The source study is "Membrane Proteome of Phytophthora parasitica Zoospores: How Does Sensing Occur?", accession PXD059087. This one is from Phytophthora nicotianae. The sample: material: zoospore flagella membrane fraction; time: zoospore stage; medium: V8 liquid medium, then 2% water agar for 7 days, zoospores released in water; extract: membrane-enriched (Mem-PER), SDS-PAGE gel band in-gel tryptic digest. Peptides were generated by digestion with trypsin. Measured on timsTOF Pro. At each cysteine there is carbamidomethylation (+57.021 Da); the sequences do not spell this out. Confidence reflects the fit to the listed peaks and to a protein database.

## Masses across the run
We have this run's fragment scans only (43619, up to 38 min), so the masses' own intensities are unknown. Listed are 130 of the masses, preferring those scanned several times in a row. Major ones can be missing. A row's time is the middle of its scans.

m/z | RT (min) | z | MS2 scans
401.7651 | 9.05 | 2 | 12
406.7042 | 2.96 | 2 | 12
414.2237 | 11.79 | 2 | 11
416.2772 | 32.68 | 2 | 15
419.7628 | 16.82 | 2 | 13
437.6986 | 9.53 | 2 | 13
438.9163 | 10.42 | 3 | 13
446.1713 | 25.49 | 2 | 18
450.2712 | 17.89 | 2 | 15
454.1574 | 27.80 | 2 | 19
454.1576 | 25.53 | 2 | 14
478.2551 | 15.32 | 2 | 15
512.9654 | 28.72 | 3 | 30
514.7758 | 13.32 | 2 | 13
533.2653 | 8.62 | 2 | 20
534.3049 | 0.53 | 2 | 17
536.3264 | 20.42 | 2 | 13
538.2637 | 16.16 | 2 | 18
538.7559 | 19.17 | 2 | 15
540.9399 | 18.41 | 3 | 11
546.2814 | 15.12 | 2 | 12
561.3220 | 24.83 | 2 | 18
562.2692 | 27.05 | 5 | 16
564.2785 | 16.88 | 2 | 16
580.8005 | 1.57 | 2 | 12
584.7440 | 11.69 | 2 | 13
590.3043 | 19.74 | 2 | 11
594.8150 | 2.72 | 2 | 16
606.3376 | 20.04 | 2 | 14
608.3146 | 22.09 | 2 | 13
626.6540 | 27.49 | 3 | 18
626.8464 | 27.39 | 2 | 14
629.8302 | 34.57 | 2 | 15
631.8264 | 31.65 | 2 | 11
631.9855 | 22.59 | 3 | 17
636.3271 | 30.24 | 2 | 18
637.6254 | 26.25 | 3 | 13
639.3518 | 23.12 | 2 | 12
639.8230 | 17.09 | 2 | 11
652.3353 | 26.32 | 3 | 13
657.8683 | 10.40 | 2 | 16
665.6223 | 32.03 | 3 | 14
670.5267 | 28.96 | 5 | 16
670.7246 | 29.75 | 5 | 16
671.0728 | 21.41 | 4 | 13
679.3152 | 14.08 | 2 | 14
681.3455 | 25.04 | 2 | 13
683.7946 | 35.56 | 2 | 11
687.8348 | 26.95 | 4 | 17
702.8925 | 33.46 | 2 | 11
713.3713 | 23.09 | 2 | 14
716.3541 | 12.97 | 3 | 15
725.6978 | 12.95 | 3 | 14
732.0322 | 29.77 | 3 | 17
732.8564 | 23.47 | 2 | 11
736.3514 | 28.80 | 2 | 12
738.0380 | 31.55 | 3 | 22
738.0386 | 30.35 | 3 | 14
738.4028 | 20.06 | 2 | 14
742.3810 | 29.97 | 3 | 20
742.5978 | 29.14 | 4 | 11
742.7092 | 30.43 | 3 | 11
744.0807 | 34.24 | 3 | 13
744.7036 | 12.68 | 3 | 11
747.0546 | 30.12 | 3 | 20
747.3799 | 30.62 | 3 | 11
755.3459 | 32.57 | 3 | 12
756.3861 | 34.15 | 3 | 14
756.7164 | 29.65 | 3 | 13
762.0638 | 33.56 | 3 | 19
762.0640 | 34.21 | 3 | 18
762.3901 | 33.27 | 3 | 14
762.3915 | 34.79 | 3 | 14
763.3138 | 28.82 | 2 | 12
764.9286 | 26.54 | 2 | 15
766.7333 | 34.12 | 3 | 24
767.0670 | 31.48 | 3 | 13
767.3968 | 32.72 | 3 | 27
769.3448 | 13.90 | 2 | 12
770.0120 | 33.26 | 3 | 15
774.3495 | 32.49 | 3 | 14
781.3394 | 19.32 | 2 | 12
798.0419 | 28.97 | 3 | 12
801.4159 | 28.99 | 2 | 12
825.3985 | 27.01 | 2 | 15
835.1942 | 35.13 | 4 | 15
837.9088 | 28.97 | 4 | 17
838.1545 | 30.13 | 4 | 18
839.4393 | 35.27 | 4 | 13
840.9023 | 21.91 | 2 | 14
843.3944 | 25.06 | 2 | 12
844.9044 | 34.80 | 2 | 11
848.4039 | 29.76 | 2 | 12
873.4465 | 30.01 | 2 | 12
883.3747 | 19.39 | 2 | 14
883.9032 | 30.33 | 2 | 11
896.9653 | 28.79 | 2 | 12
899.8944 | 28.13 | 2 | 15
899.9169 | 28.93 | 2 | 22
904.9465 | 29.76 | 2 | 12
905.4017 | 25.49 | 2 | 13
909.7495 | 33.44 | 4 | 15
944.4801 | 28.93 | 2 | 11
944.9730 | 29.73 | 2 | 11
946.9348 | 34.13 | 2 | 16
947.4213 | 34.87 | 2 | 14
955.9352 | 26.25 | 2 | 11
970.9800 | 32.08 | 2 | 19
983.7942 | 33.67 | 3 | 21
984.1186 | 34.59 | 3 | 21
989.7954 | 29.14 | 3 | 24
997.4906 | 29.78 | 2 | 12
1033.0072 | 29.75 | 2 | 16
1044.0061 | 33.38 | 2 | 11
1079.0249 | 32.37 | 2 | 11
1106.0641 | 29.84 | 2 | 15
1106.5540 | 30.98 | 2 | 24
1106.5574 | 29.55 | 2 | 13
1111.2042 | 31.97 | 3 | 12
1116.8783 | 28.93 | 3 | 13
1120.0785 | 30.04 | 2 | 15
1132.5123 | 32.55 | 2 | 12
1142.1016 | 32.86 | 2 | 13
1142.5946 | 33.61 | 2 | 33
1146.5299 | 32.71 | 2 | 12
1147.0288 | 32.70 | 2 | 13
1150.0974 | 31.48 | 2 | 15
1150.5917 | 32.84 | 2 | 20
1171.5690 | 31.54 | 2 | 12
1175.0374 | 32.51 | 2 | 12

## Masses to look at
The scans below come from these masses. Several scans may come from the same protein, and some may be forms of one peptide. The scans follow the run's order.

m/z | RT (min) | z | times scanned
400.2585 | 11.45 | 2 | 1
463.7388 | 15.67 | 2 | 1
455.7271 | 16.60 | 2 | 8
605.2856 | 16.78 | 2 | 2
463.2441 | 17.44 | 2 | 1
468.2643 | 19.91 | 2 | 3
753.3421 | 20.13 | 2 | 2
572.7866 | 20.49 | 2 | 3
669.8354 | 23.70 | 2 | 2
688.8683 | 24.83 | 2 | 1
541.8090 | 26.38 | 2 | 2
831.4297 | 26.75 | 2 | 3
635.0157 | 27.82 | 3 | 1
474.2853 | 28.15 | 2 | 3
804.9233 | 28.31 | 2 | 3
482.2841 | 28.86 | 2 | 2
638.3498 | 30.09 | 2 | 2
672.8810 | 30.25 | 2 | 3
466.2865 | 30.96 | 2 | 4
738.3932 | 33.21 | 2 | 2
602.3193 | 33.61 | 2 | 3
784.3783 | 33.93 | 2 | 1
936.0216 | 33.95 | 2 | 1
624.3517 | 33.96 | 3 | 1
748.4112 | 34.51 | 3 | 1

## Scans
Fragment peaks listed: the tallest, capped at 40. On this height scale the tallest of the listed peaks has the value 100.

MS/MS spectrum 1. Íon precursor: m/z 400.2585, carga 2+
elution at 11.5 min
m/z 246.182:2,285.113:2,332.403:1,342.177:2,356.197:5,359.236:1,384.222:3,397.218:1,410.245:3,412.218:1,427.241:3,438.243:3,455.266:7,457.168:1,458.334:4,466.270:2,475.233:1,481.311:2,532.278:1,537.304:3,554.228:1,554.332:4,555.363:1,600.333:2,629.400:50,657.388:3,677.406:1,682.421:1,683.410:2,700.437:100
ID: VAGNLVVK (0.99)
Fragment annotation:
ion	m/z
y7	700.437
y6	629.400
b5	455.266
internal AGNL	356.197
y4	458.334
b6	554.332
b6-NH3	537.304
y2	246.182
b4	342.177
y7-NH3	683.410

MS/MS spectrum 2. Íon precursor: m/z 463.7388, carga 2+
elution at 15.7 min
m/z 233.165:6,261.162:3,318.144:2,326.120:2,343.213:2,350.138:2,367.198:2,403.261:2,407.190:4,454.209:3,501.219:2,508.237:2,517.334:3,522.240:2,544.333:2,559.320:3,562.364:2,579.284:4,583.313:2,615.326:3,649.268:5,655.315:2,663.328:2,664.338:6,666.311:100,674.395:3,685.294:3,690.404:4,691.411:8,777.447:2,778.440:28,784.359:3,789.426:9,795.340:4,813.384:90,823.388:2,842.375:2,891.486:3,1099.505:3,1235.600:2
ID: LFSDPGYK (0.40); alternatively another sequence or form (0.60)
Fragment annotation:
ion	m/z
y6	666.311
y7	813.384
a2	233.165
y5	579.284
y7^2+	407.190
b2	261.162
internal FSD	350.138
internal PGY	318.144
y3	367.198

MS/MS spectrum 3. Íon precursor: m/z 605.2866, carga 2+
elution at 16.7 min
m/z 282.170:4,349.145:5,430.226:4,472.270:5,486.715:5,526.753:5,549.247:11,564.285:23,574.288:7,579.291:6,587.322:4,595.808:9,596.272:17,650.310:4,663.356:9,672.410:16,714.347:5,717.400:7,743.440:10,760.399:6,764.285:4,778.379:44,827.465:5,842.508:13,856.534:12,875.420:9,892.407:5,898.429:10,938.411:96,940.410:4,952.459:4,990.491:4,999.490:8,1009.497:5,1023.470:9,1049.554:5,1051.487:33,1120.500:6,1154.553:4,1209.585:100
ID: GTLCDVCGISK (0.95)
Fragment annotation:
ion	m/z
y8	938.411
y7	778.379
y9	1051.487
y5	564.285
precursor-H2O^2+	596.272
y6	663.356

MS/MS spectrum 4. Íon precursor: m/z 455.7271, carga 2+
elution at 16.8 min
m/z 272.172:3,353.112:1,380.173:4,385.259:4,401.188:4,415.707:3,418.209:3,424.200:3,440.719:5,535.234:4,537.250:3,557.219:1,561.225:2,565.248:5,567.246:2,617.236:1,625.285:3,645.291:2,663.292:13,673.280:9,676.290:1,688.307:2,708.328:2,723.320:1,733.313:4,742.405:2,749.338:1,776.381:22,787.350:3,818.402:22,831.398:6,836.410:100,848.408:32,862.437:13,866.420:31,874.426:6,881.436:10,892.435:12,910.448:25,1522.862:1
ID: unassigned

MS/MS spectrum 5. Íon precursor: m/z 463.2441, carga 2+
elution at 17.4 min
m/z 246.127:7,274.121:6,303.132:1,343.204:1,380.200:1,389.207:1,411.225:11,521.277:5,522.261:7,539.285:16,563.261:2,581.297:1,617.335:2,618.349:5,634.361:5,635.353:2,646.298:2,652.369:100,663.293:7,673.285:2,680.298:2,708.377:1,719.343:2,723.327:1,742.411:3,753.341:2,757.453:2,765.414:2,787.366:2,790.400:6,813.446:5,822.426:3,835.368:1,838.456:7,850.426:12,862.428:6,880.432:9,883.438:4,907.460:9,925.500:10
ID: SWIQTYK (0.99)
Fragment annotation:
ion	m/z
y5	652.369
y4	539.285
y3	411.225
y4-NH3	522.261
y6	838.456
a2	246.127
b2	274.121
y5-H2O	634.361
y4-H2O	521.277

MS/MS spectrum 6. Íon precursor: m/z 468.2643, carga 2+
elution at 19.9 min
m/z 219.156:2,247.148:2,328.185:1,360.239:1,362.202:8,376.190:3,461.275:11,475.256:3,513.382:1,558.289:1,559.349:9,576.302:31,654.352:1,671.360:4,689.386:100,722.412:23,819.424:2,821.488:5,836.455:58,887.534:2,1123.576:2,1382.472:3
ID: VFLDVSQK (0.99)
Fragment annotation:
ion	m/z
y6	689.386
y7	836.455
y5	576.302
y4	461.275
y3	362.202
internal FLD	376.190
b4	475.256
y7-NH3	819.424
b2	247.148
y5-H2O	558.289

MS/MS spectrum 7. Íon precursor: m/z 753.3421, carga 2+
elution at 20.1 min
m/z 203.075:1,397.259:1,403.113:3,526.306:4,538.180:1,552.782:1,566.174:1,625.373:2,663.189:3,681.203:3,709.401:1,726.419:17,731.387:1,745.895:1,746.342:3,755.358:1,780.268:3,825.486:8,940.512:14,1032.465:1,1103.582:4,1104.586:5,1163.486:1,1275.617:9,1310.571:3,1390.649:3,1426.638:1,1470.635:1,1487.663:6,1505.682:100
ID: DDGDYDVTVEHLK (0.99)
Fragment annotation:
ion	m/z
precursor	1505.682
y6	726.419
y8	940.512
y11	1275.617
y7	825.486
y9 13C	1104.586
y9	1103.582
y4	526.306
b6	681.203
y12	1390.649
b4	403.113
b6-H2O	663.189
b7	780.268
y5	625.373
a5	538.180
y6-NH3	709.401
y3	397.259
b5	566.174

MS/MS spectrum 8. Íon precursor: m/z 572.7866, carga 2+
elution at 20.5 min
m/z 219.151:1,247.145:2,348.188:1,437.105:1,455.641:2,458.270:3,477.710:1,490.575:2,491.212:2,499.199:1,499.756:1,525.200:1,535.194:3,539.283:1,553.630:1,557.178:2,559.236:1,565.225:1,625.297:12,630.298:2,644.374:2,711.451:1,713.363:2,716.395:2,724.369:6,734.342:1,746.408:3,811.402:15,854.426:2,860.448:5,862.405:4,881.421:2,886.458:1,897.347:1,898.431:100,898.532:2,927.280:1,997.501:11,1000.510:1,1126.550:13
ID: FVSSVDSTFR (0.99)
Fragment annotation:
ion	m/z
y8	898.431
y7	811.402
y5	625.297
y9	997.501
y6	724.369
b2	247.145
a2	219.151

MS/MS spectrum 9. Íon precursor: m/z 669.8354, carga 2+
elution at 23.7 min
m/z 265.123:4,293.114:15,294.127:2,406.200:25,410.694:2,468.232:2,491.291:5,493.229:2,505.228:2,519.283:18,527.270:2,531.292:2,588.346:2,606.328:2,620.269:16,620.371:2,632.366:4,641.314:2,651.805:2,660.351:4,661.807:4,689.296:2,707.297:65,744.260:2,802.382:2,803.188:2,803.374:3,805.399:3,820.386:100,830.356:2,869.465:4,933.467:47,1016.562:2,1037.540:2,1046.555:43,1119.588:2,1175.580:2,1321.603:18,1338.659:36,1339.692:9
ID: YELIISNSEDR (0.99)
Fragment annotation:
ion	m/z
y7	820.386
y6	707.297
y8	933.467
y9	1046.555
precursor	1338.659
b3	406.200
b4	519.283
y5	620.269
b2	293.114
a4	491.291
b5	632.366
a2	265.123
y10	1175.580
y6-H2O	689.296
y7^2+	410.694
y7-H2O	802.382

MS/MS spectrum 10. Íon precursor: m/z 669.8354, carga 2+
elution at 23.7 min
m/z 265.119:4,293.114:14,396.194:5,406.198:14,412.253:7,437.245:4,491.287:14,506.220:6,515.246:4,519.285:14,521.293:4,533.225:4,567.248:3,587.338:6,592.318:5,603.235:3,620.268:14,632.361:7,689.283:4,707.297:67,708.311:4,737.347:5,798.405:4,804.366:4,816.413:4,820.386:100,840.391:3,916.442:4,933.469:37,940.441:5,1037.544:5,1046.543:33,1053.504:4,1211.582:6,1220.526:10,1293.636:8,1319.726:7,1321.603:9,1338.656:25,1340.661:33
Same precursor as scan 9 and at about the same time. Shared peaks include that scan's b3, b4, b5, y5, y6, y7, y8 and y9.
ID: YELIISNSEDR (0.99)
Fragment annotation:
ion	m/z
y7	820.386
y6	707.297
y8	933.469
y9	1046.543
precursor	1338.656
b4	519.285
b3	406.198
a4	491.287
b2	293.114
y5	620.268
b5	632.361
y4	506.220
a2	265.119
b7-NH3	816.413
y6-H2O	689.283
y8-NH3	916.442
y5-NH3	603.235

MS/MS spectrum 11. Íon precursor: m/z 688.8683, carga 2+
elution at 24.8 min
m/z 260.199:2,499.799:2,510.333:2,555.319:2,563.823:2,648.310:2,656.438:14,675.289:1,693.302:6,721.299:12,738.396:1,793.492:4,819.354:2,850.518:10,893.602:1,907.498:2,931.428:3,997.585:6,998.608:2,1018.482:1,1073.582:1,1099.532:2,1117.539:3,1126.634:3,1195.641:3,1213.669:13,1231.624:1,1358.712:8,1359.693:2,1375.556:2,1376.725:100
ID: YSEFGHPLSVLK (0.99)
Fragment annotation:
ion	m/z
precursor	1376.725
y6	656.438
y11	1213.669
b6	721.299
y8	850.518
a6	693.302
y9	997.585
y7	793.492
b10	1117.539
y11-H2O	1195.641
y10	1126.634
b8	931.428
b10-H2O	1099.532
y10^2+	563.823
internal PLSVL	510.333
y2	260.199
b9	1018.482

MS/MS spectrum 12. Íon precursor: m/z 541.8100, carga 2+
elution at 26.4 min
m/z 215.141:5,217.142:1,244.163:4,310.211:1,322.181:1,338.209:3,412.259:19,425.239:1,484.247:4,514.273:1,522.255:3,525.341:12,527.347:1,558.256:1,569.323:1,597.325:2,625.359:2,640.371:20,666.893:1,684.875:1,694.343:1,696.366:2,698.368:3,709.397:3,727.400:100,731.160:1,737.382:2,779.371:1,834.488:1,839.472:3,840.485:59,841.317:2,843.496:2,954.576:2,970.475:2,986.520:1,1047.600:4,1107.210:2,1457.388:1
ID: ELISDLPAPK (0.99)
Fragment annotation:
ion	m/z
y7	727.400
y8	840.485
y6	640.371
y4	412.259
y5	525.341
a2	215.141
y2	244.163
b3-H2O	338.209
y7-H2O	709.397
b4-H2O	425.239

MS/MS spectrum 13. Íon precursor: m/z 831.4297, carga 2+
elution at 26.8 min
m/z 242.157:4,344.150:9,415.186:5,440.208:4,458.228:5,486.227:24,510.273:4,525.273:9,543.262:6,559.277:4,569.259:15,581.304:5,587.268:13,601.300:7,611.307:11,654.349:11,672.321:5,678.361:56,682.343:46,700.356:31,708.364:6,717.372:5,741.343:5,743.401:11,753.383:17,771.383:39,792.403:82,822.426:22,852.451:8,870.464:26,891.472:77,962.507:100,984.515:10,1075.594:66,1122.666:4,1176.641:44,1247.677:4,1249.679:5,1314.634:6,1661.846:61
ID: VEDAATLAVNPATAYR (0.99)
Fragment annotation:
ion	m/z
y9	962.507
y7	792.403
y8	891.472
y10	1075.594
precursor	1661.846
y6	678.361
b7-H2O	682.343
y11	1176.641
b8	771.383
b7	700.356
b9	870.464
b5	486.227
precursor-H2O^2+	822.426
b8-H2O	753.383
b6-H2O	569.259
b6	587.268
a8	743.401
b10	984.515
b3	344.150
b9-H2O	852.451
y14-H2O^2+	708.364
b4	415.186
y14^2+	717.372
a5	458.228
y5	581.304
y4	510.273
a6	559.277
y12	1247.677

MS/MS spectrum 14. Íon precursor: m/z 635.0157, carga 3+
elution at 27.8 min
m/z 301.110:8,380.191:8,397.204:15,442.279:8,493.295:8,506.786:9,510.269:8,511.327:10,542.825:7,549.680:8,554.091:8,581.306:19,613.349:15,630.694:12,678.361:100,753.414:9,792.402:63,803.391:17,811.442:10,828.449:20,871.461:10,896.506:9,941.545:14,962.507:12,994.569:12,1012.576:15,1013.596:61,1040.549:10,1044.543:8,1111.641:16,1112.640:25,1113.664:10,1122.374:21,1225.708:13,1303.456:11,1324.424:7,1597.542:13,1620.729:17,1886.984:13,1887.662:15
Compared with scan 13, this peptide measures about 241.18 Da heavier. Shared peaks include scan 13's y4, y5, y6, y7 and y9. Moved by the same mass: that scan's b6 to 828.449 (b8 here), b7 to 941.545 (b9 here), b8 to 1012.576 (b10 here), b9 to 1111.641 (b11 here).
ID: IKVEDAATLAVNPATAYR (0.90)
Fragment annotation:
ion	m/z
y6	678.361
y7	792.402
b8	828.449
y5	581.306
b11	1111.641
b12^2+	613.349
b10	1012.576
b9	941.545
b10-H2O	994.569
y9	962.507
b10^2+	506.786
y4	510.269

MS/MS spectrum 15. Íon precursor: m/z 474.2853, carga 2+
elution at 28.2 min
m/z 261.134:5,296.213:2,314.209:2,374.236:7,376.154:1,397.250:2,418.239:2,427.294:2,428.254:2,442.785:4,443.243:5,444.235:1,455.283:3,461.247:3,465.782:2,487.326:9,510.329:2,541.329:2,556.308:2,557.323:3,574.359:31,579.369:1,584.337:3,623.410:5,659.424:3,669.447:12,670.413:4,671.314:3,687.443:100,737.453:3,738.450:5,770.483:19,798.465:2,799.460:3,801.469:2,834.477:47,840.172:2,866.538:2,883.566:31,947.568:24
ID: LM(ox)LSLLNK (0.99)
Fragment annotation:
ion	m/z
y6	687.443
y7	834.477
y5	574.359
precursor	947.568
y7-CH4SO	770.483
y4	487.326
y3	374.236
y6-NH3	670.413
y5-NH3	557.323
b4	461.247
internal SLLN	428.254
b5-CH4SO	510.329
internal LSLL	427.294
b7	801.469
internal LSL	314.209

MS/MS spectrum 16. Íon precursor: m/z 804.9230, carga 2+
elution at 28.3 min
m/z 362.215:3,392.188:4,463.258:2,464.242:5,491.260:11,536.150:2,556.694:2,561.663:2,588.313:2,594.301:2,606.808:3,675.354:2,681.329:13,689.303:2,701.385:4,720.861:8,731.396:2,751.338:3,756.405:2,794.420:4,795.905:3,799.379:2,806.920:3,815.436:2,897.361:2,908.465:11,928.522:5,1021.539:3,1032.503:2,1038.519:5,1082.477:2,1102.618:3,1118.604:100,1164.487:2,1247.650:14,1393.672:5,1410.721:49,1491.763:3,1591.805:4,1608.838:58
ID: VVYEPINLSQQYR (0.99)
Fragment annotation:
ion	m/z
y9	1118.604
y11	1410.721
y10	1247.650
y5	681.329
y7	908.465
b4	491.260
b8	928.522
y11-NH3	1393.672
b6	701.385
y6	794.420
precursor-H2O^2+	795.905
y8	1021.539
y12-H2O	1491.763
b3	362.215
b7	815.436
y4	594.301
a4	463.258
b5	588.313

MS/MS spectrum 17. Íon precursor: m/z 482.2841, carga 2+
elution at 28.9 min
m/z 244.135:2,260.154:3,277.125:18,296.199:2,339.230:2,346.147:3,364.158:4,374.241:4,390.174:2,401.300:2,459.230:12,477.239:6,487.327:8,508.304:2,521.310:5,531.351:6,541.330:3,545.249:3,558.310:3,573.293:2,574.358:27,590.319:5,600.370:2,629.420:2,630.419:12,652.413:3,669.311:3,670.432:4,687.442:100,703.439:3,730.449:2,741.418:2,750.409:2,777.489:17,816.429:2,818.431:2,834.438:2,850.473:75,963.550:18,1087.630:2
Against scan 15, this peptide measures about 16.00 Da heavier. Recurring here: that scan's y3, y4, y5 and y6. Shifted by that mass: scan 15's b4 to 477.239, y7 to 850.473.
ID: LM(diox)LSLLNK (0.90)
Fragment annotation:
ion	m/z
y6	687.442
y7	850.473
y5	574.358
b2	277.125
b4-H2O	459.230
y4	487.327
b4	477.239
b5	590.319
internal M(diox)LS	364.158
y3	374.241
internal M(diox)LS-H2O	346.147

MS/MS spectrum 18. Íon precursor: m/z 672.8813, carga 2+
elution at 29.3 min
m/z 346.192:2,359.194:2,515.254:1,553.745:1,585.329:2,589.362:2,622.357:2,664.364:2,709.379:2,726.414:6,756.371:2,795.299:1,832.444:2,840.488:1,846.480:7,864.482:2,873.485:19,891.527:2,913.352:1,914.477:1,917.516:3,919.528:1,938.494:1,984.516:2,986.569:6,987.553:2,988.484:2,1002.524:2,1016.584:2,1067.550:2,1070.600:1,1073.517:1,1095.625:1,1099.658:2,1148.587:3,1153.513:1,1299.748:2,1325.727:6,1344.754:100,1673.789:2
ID: TGSLIFHDITLK (0.99)
Fragment annotation:
ion	m/z
precursor	1344.754
y7	873.485
y8	986.569
y6	726.414
y11^2+	622.357
b9	984.516
y5	589.362
b10-H2O	1067.550
precursor-NH3^2+	664.364
y9	1099.658
b4	359.194
y10-NH3^2+	585.329

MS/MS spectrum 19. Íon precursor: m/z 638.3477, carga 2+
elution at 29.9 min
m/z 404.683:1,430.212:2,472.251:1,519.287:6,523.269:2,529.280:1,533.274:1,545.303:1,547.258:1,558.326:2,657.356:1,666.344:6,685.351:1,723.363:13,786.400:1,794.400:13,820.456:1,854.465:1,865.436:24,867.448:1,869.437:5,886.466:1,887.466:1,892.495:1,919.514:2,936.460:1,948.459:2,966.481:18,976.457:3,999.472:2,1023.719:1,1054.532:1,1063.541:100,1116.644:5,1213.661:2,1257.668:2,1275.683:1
ID: VIPTAAGFGTWR (0.99)
Fragment annotation:
ion	m/z
y10	1063.541
y8	865.436
y9	966.481
y6	723.363
y7	794.400
y5	666.344
y10-H2O^2+	523.269

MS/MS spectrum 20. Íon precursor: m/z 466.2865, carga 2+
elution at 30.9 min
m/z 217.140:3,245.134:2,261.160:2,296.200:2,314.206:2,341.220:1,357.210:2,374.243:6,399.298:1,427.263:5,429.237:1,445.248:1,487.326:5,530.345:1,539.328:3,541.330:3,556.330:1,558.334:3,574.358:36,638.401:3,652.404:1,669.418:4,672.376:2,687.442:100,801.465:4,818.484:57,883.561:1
Relative to scan 15, this peptide measures about 16.00 Da lighter. Recurring here: scan 15's y3, y4, y5 and y6. Shifted by that mass: scan 15's b4 to 445.248, y7 to 818.484.
ID: LMLSLLNK (0.99)
Fragment annotation:
ion	m/z
y6	687.442
y7	818.484
y5	574.358
y3	374.243
y4	487.326
y7-NH3	801.465
a2	217.140
b5	558.334
b2	245.134
y2	261.160
internal LSL	314.206
internal LSL-H2O	296.200
b4	445.248
internal LLN	341.220

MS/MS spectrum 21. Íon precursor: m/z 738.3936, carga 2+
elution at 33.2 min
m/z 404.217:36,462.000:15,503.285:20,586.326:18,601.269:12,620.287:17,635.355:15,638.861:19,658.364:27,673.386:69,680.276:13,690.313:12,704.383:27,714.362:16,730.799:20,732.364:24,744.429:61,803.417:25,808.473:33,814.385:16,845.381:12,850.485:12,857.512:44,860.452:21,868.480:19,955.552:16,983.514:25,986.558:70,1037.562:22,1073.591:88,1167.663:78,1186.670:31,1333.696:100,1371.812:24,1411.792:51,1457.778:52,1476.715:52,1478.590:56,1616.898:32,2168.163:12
ID: AAM(ox)LSELAGLVEAGK (0.99)
Fragment annotation:
ion	m/z
y13	1333.696
y11	1073.591
y10	986.558
y7	673.386
y8	744.429
y9	857.512
y4	404.217
y12	1186.670
b7	732.364
y5	503.285
b6-H2O	601.269

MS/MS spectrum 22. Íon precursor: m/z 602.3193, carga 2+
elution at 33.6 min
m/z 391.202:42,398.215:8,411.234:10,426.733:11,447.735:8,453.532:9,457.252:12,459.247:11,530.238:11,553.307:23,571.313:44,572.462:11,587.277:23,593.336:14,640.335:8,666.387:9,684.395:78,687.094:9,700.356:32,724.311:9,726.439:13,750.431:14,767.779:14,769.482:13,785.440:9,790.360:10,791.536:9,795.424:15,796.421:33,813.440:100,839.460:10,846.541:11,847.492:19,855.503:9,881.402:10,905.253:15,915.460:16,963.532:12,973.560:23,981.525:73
ID: IIDTQLEPAFG (0.75); alternatively another sequence or form (0.25)
Fragment annotation:
ion	m/z
b7	813.440
b6	684.395
b9	981.525
b5	571.313
y4	391.202
b7-NH3	796.421
b5-H2O	553.307
b7-H2O	795.424
b9-H2O	963.532
b6-H2O	666.387
a7	785.440

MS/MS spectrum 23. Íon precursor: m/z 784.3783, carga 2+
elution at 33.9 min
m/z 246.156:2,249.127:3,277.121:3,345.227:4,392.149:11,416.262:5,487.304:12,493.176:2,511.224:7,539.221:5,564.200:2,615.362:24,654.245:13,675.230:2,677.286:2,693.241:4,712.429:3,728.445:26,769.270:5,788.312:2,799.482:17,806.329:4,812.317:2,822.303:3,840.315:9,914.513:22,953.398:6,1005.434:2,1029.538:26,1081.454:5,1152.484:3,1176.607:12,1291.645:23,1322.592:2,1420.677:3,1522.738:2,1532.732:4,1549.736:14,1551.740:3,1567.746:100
ID: FEDFDDALQAAVAR (0.99)
Fragment annotation:
ion	m/z
precursor	1567.746
y7	728.445
y10	1029.538
y6	615.362
y12	1291.645
y9	914.513
y8	799.482
b5	654.245
y11	1176.607
y5	487.304
b3	392.149
b7	840.315
a4	511.224
b8	953.398
b9	1081.454
b4	539.221
b6	769.270
y4	416.262
y3	345.227
y13	1420.677
b10	1152.484
b2	277.121
a2	249.127
b7-H2O	822.303
y2	246.156
b12	1322.592
a7	812.317

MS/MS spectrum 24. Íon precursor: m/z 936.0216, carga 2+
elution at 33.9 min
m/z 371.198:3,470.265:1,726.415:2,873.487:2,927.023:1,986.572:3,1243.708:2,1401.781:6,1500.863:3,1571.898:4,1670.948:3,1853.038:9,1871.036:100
Compared with scan 18, this peptide measures about 526.28 Da heavier. Recurring here: scan 18's y6, y7 and y8.
ID: EAVAVGTGSLIFHDITLK (0.90)
Fragment annotation:
ion	m/z
precursor	1871.036
y13	1401.781
y15	1571.898
y16	1670.948
y14	1500.863
b4	371.198
y8	986.572
y11	1243.708
y7	873.487
y6	726.415
precursor-H2O^2+	927.023
b5	470.265

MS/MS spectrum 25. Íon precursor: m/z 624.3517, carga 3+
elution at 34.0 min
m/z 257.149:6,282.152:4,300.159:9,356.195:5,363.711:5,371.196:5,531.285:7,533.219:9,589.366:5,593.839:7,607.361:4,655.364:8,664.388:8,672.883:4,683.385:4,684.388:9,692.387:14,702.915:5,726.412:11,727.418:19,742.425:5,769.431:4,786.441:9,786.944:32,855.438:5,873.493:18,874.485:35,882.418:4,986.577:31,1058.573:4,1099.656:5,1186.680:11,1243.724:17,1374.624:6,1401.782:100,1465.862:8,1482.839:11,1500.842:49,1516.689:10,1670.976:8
Same neutral mass as scan 24, in a different charge state and at about the same time. Shared peaks include scan 24's b4, y6, y7, y8, y11, y13, y14 and y16.
ID: EAVAVGTGSLIFHDITLK (0.99)
Fragment annotation:
ion	m/z
y13	1401.782
y14	1500.842
y8	986.577
y7	873.493
y11	1243.724
y13-H2O^2+	692.387
y14-H2O	1482.839
y6	726.412
y10	1186.680
y15^2+	786.441
b3	300.159
y16	1670.976
y10^2+	593.839
y9	1099.656
b4	371.196
y6^2+	363.711
y5	589.366
y14-NH3^2+	742.425
y12^2+	672.883

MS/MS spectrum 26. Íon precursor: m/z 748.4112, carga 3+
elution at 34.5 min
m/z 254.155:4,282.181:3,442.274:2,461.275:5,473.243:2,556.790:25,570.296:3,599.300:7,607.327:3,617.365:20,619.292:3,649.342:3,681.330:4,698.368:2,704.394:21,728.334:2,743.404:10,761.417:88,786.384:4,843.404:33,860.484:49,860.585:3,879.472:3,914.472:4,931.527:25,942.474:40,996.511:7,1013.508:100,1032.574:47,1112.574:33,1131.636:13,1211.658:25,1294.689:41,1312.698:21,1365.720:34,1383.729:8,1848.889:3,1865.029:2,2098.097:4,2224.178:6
ID: FPAVAGNEGVAVVTAVGSGVTNVK (0.98)
Fragment annotation:
ion	m/z
b11	1013.508
y8	761.417
y9	860.484
y11	1032.574
b14-H2O	1294.689
b10	942.474
b15-H2O	1365.720
b9	843.404
b12	1112.574
b13	1211.658
y10	931.527
b14	1312.698
y7	704.394
y6	617.365
y12	1131.636
y8-H2O	743.404
b15	1383.729
y4	461.275
b8	786.384
a10	914.472
y19^2+	879.472

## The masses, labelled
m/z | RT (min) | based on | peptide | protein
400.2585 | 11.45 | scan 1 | VAGNLVVK | BEACH domain-containing protein lvsA (A0A0W8BVE8)
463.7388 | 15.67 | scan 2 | LFSDPGYK (only a guess) | BEACH domain-containing protein lvsA (A0A0W8BVE8), if the peptide is right
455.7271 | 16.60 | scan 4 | unknown | -
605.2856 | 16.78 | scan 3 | GTLCDVCGISK | Coatomer subunit alpha (A0A0W8DCI4)
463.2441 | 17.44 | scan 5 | SWIQTYK | enoyl-[acyl-carrier-protein] reductase (W2IHM9)
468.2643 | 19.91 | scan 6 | VFLDVSQK | Lipid-binding serum glycoprotein N-terminal domain-containing protein (W2JG49)
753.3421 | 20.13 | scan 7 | DDGDYDVTVEHLK | enoyl-[acyl-carrier-protein] reductase (W2IHM9)
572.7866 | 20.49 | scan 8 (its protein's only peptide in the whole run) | FVSSVDSTFR | Mitochondrial Protein Translocase (MPT) Family (W2IAB7) (rests on one peptide)
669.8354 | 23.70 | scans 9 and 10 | YELIISNSEDR | Coatomer subunit alpha (A0A0W8DCI4)
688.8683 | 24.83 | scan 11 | YSEFGHPLSVLK | enoyl-[acyl-carrier-protein] reductase (W2IHM9)
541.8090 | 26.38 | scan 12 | ELISDLPAPK | enoyl-[acyl-carrier-protein] reductase (W2IHM9)
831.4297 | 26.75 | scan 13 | VEDAATLAVNPATAYR | enoyl-[acyl-carrier-protein] reductase (W2IHM9)
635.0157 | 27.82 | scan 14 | IKVEDAATLAVNPATAYR | enoyl-[acyl-carrier-protein] reductase (W2IHM9)
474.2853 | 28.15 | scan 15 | LM(ox)LSLLNK | Lipid-binding serum glycoprotein N-terminal domain-containing protein (W2JG49)
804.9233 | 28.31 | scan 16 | VVYEPINLSQQYR | nad9
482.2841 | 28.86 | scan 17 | LM(diox)LSLLNK | Lipid-binding serum glycoprotein N-terminal domain-containing protein (W2JG49)
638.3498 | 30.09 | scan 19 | VIPTAAGFGTWR | enoyl-[acyl-carrier-protein] reductase (W2IHM9)
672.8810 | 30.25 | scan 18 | TGSLIFHDITLK | enoyl-[acyl-carrier-protein] reductase (W2IHM9)
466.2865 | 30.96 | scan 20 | LMLSLLNK | Lipid-binding serum glycoprotein N-terminal domain-containing protein (W2JG49)
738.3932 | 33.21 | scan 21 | AAM(ox)LSELAGLVEAGK | enoyl-[acyl-carrier-protein] reductase (W2IHM9)
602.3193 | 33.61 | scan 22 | IIDTQLEPAFG (uncertain) | Lipid-binding serum glycoprotein N-terminal domain-containing protein (W2JG49), if the peptide is right
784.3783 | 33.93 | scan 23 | FEDFDDALQAAVAR | enoyl-[acyl-carrier-protein] reductase (W2IHM9)
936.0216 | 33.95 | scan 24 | EAVAVGTGSLIFHDITLK | enoyl-[acyl-carrier-protein] reductase (W2IHM9)
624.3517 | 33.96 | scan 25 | EAVAVGTGSLIFHDITLK | enoyl-[acyl-carrier-protein] reductase (W2IHM9)
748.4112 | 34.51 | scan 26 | FPAVAGNEGVAVVTAVGSGVTNVK | enoyl-[acyl-carrier-protein] reductase (W2IHM9)

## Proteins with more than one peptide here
- Scans 3, 9 and 10: 2 peptides of Coatomer subunit alpha (AM587_10008734, A0A0W8DCI4). These scans cover residues 267-277 and 1219-1229 of its 1243 residues.
- Scans 5, 7, 11, 12, 13, 14, 18, 19, 21, 23, 24, 25 and 26: 12 peptides of enoyl-[acyl-carrier-protein] reductase (AM587_10015656, W2IHM9). These scans cover residues 22-33, 75-98, 103-114, 131-148, 192-204, 224-233, 266-283, 300-314 and 317-337 of its 348 residues.
- Scans 6, 15, 17 and 20: 2 peptides of Lipid-binding serum glycoprotein N-terminal domain-containing protein (L914_04473, W2JG49). These scans cover residues 314-329 of its 344 residues. Scan 22 may belong here too.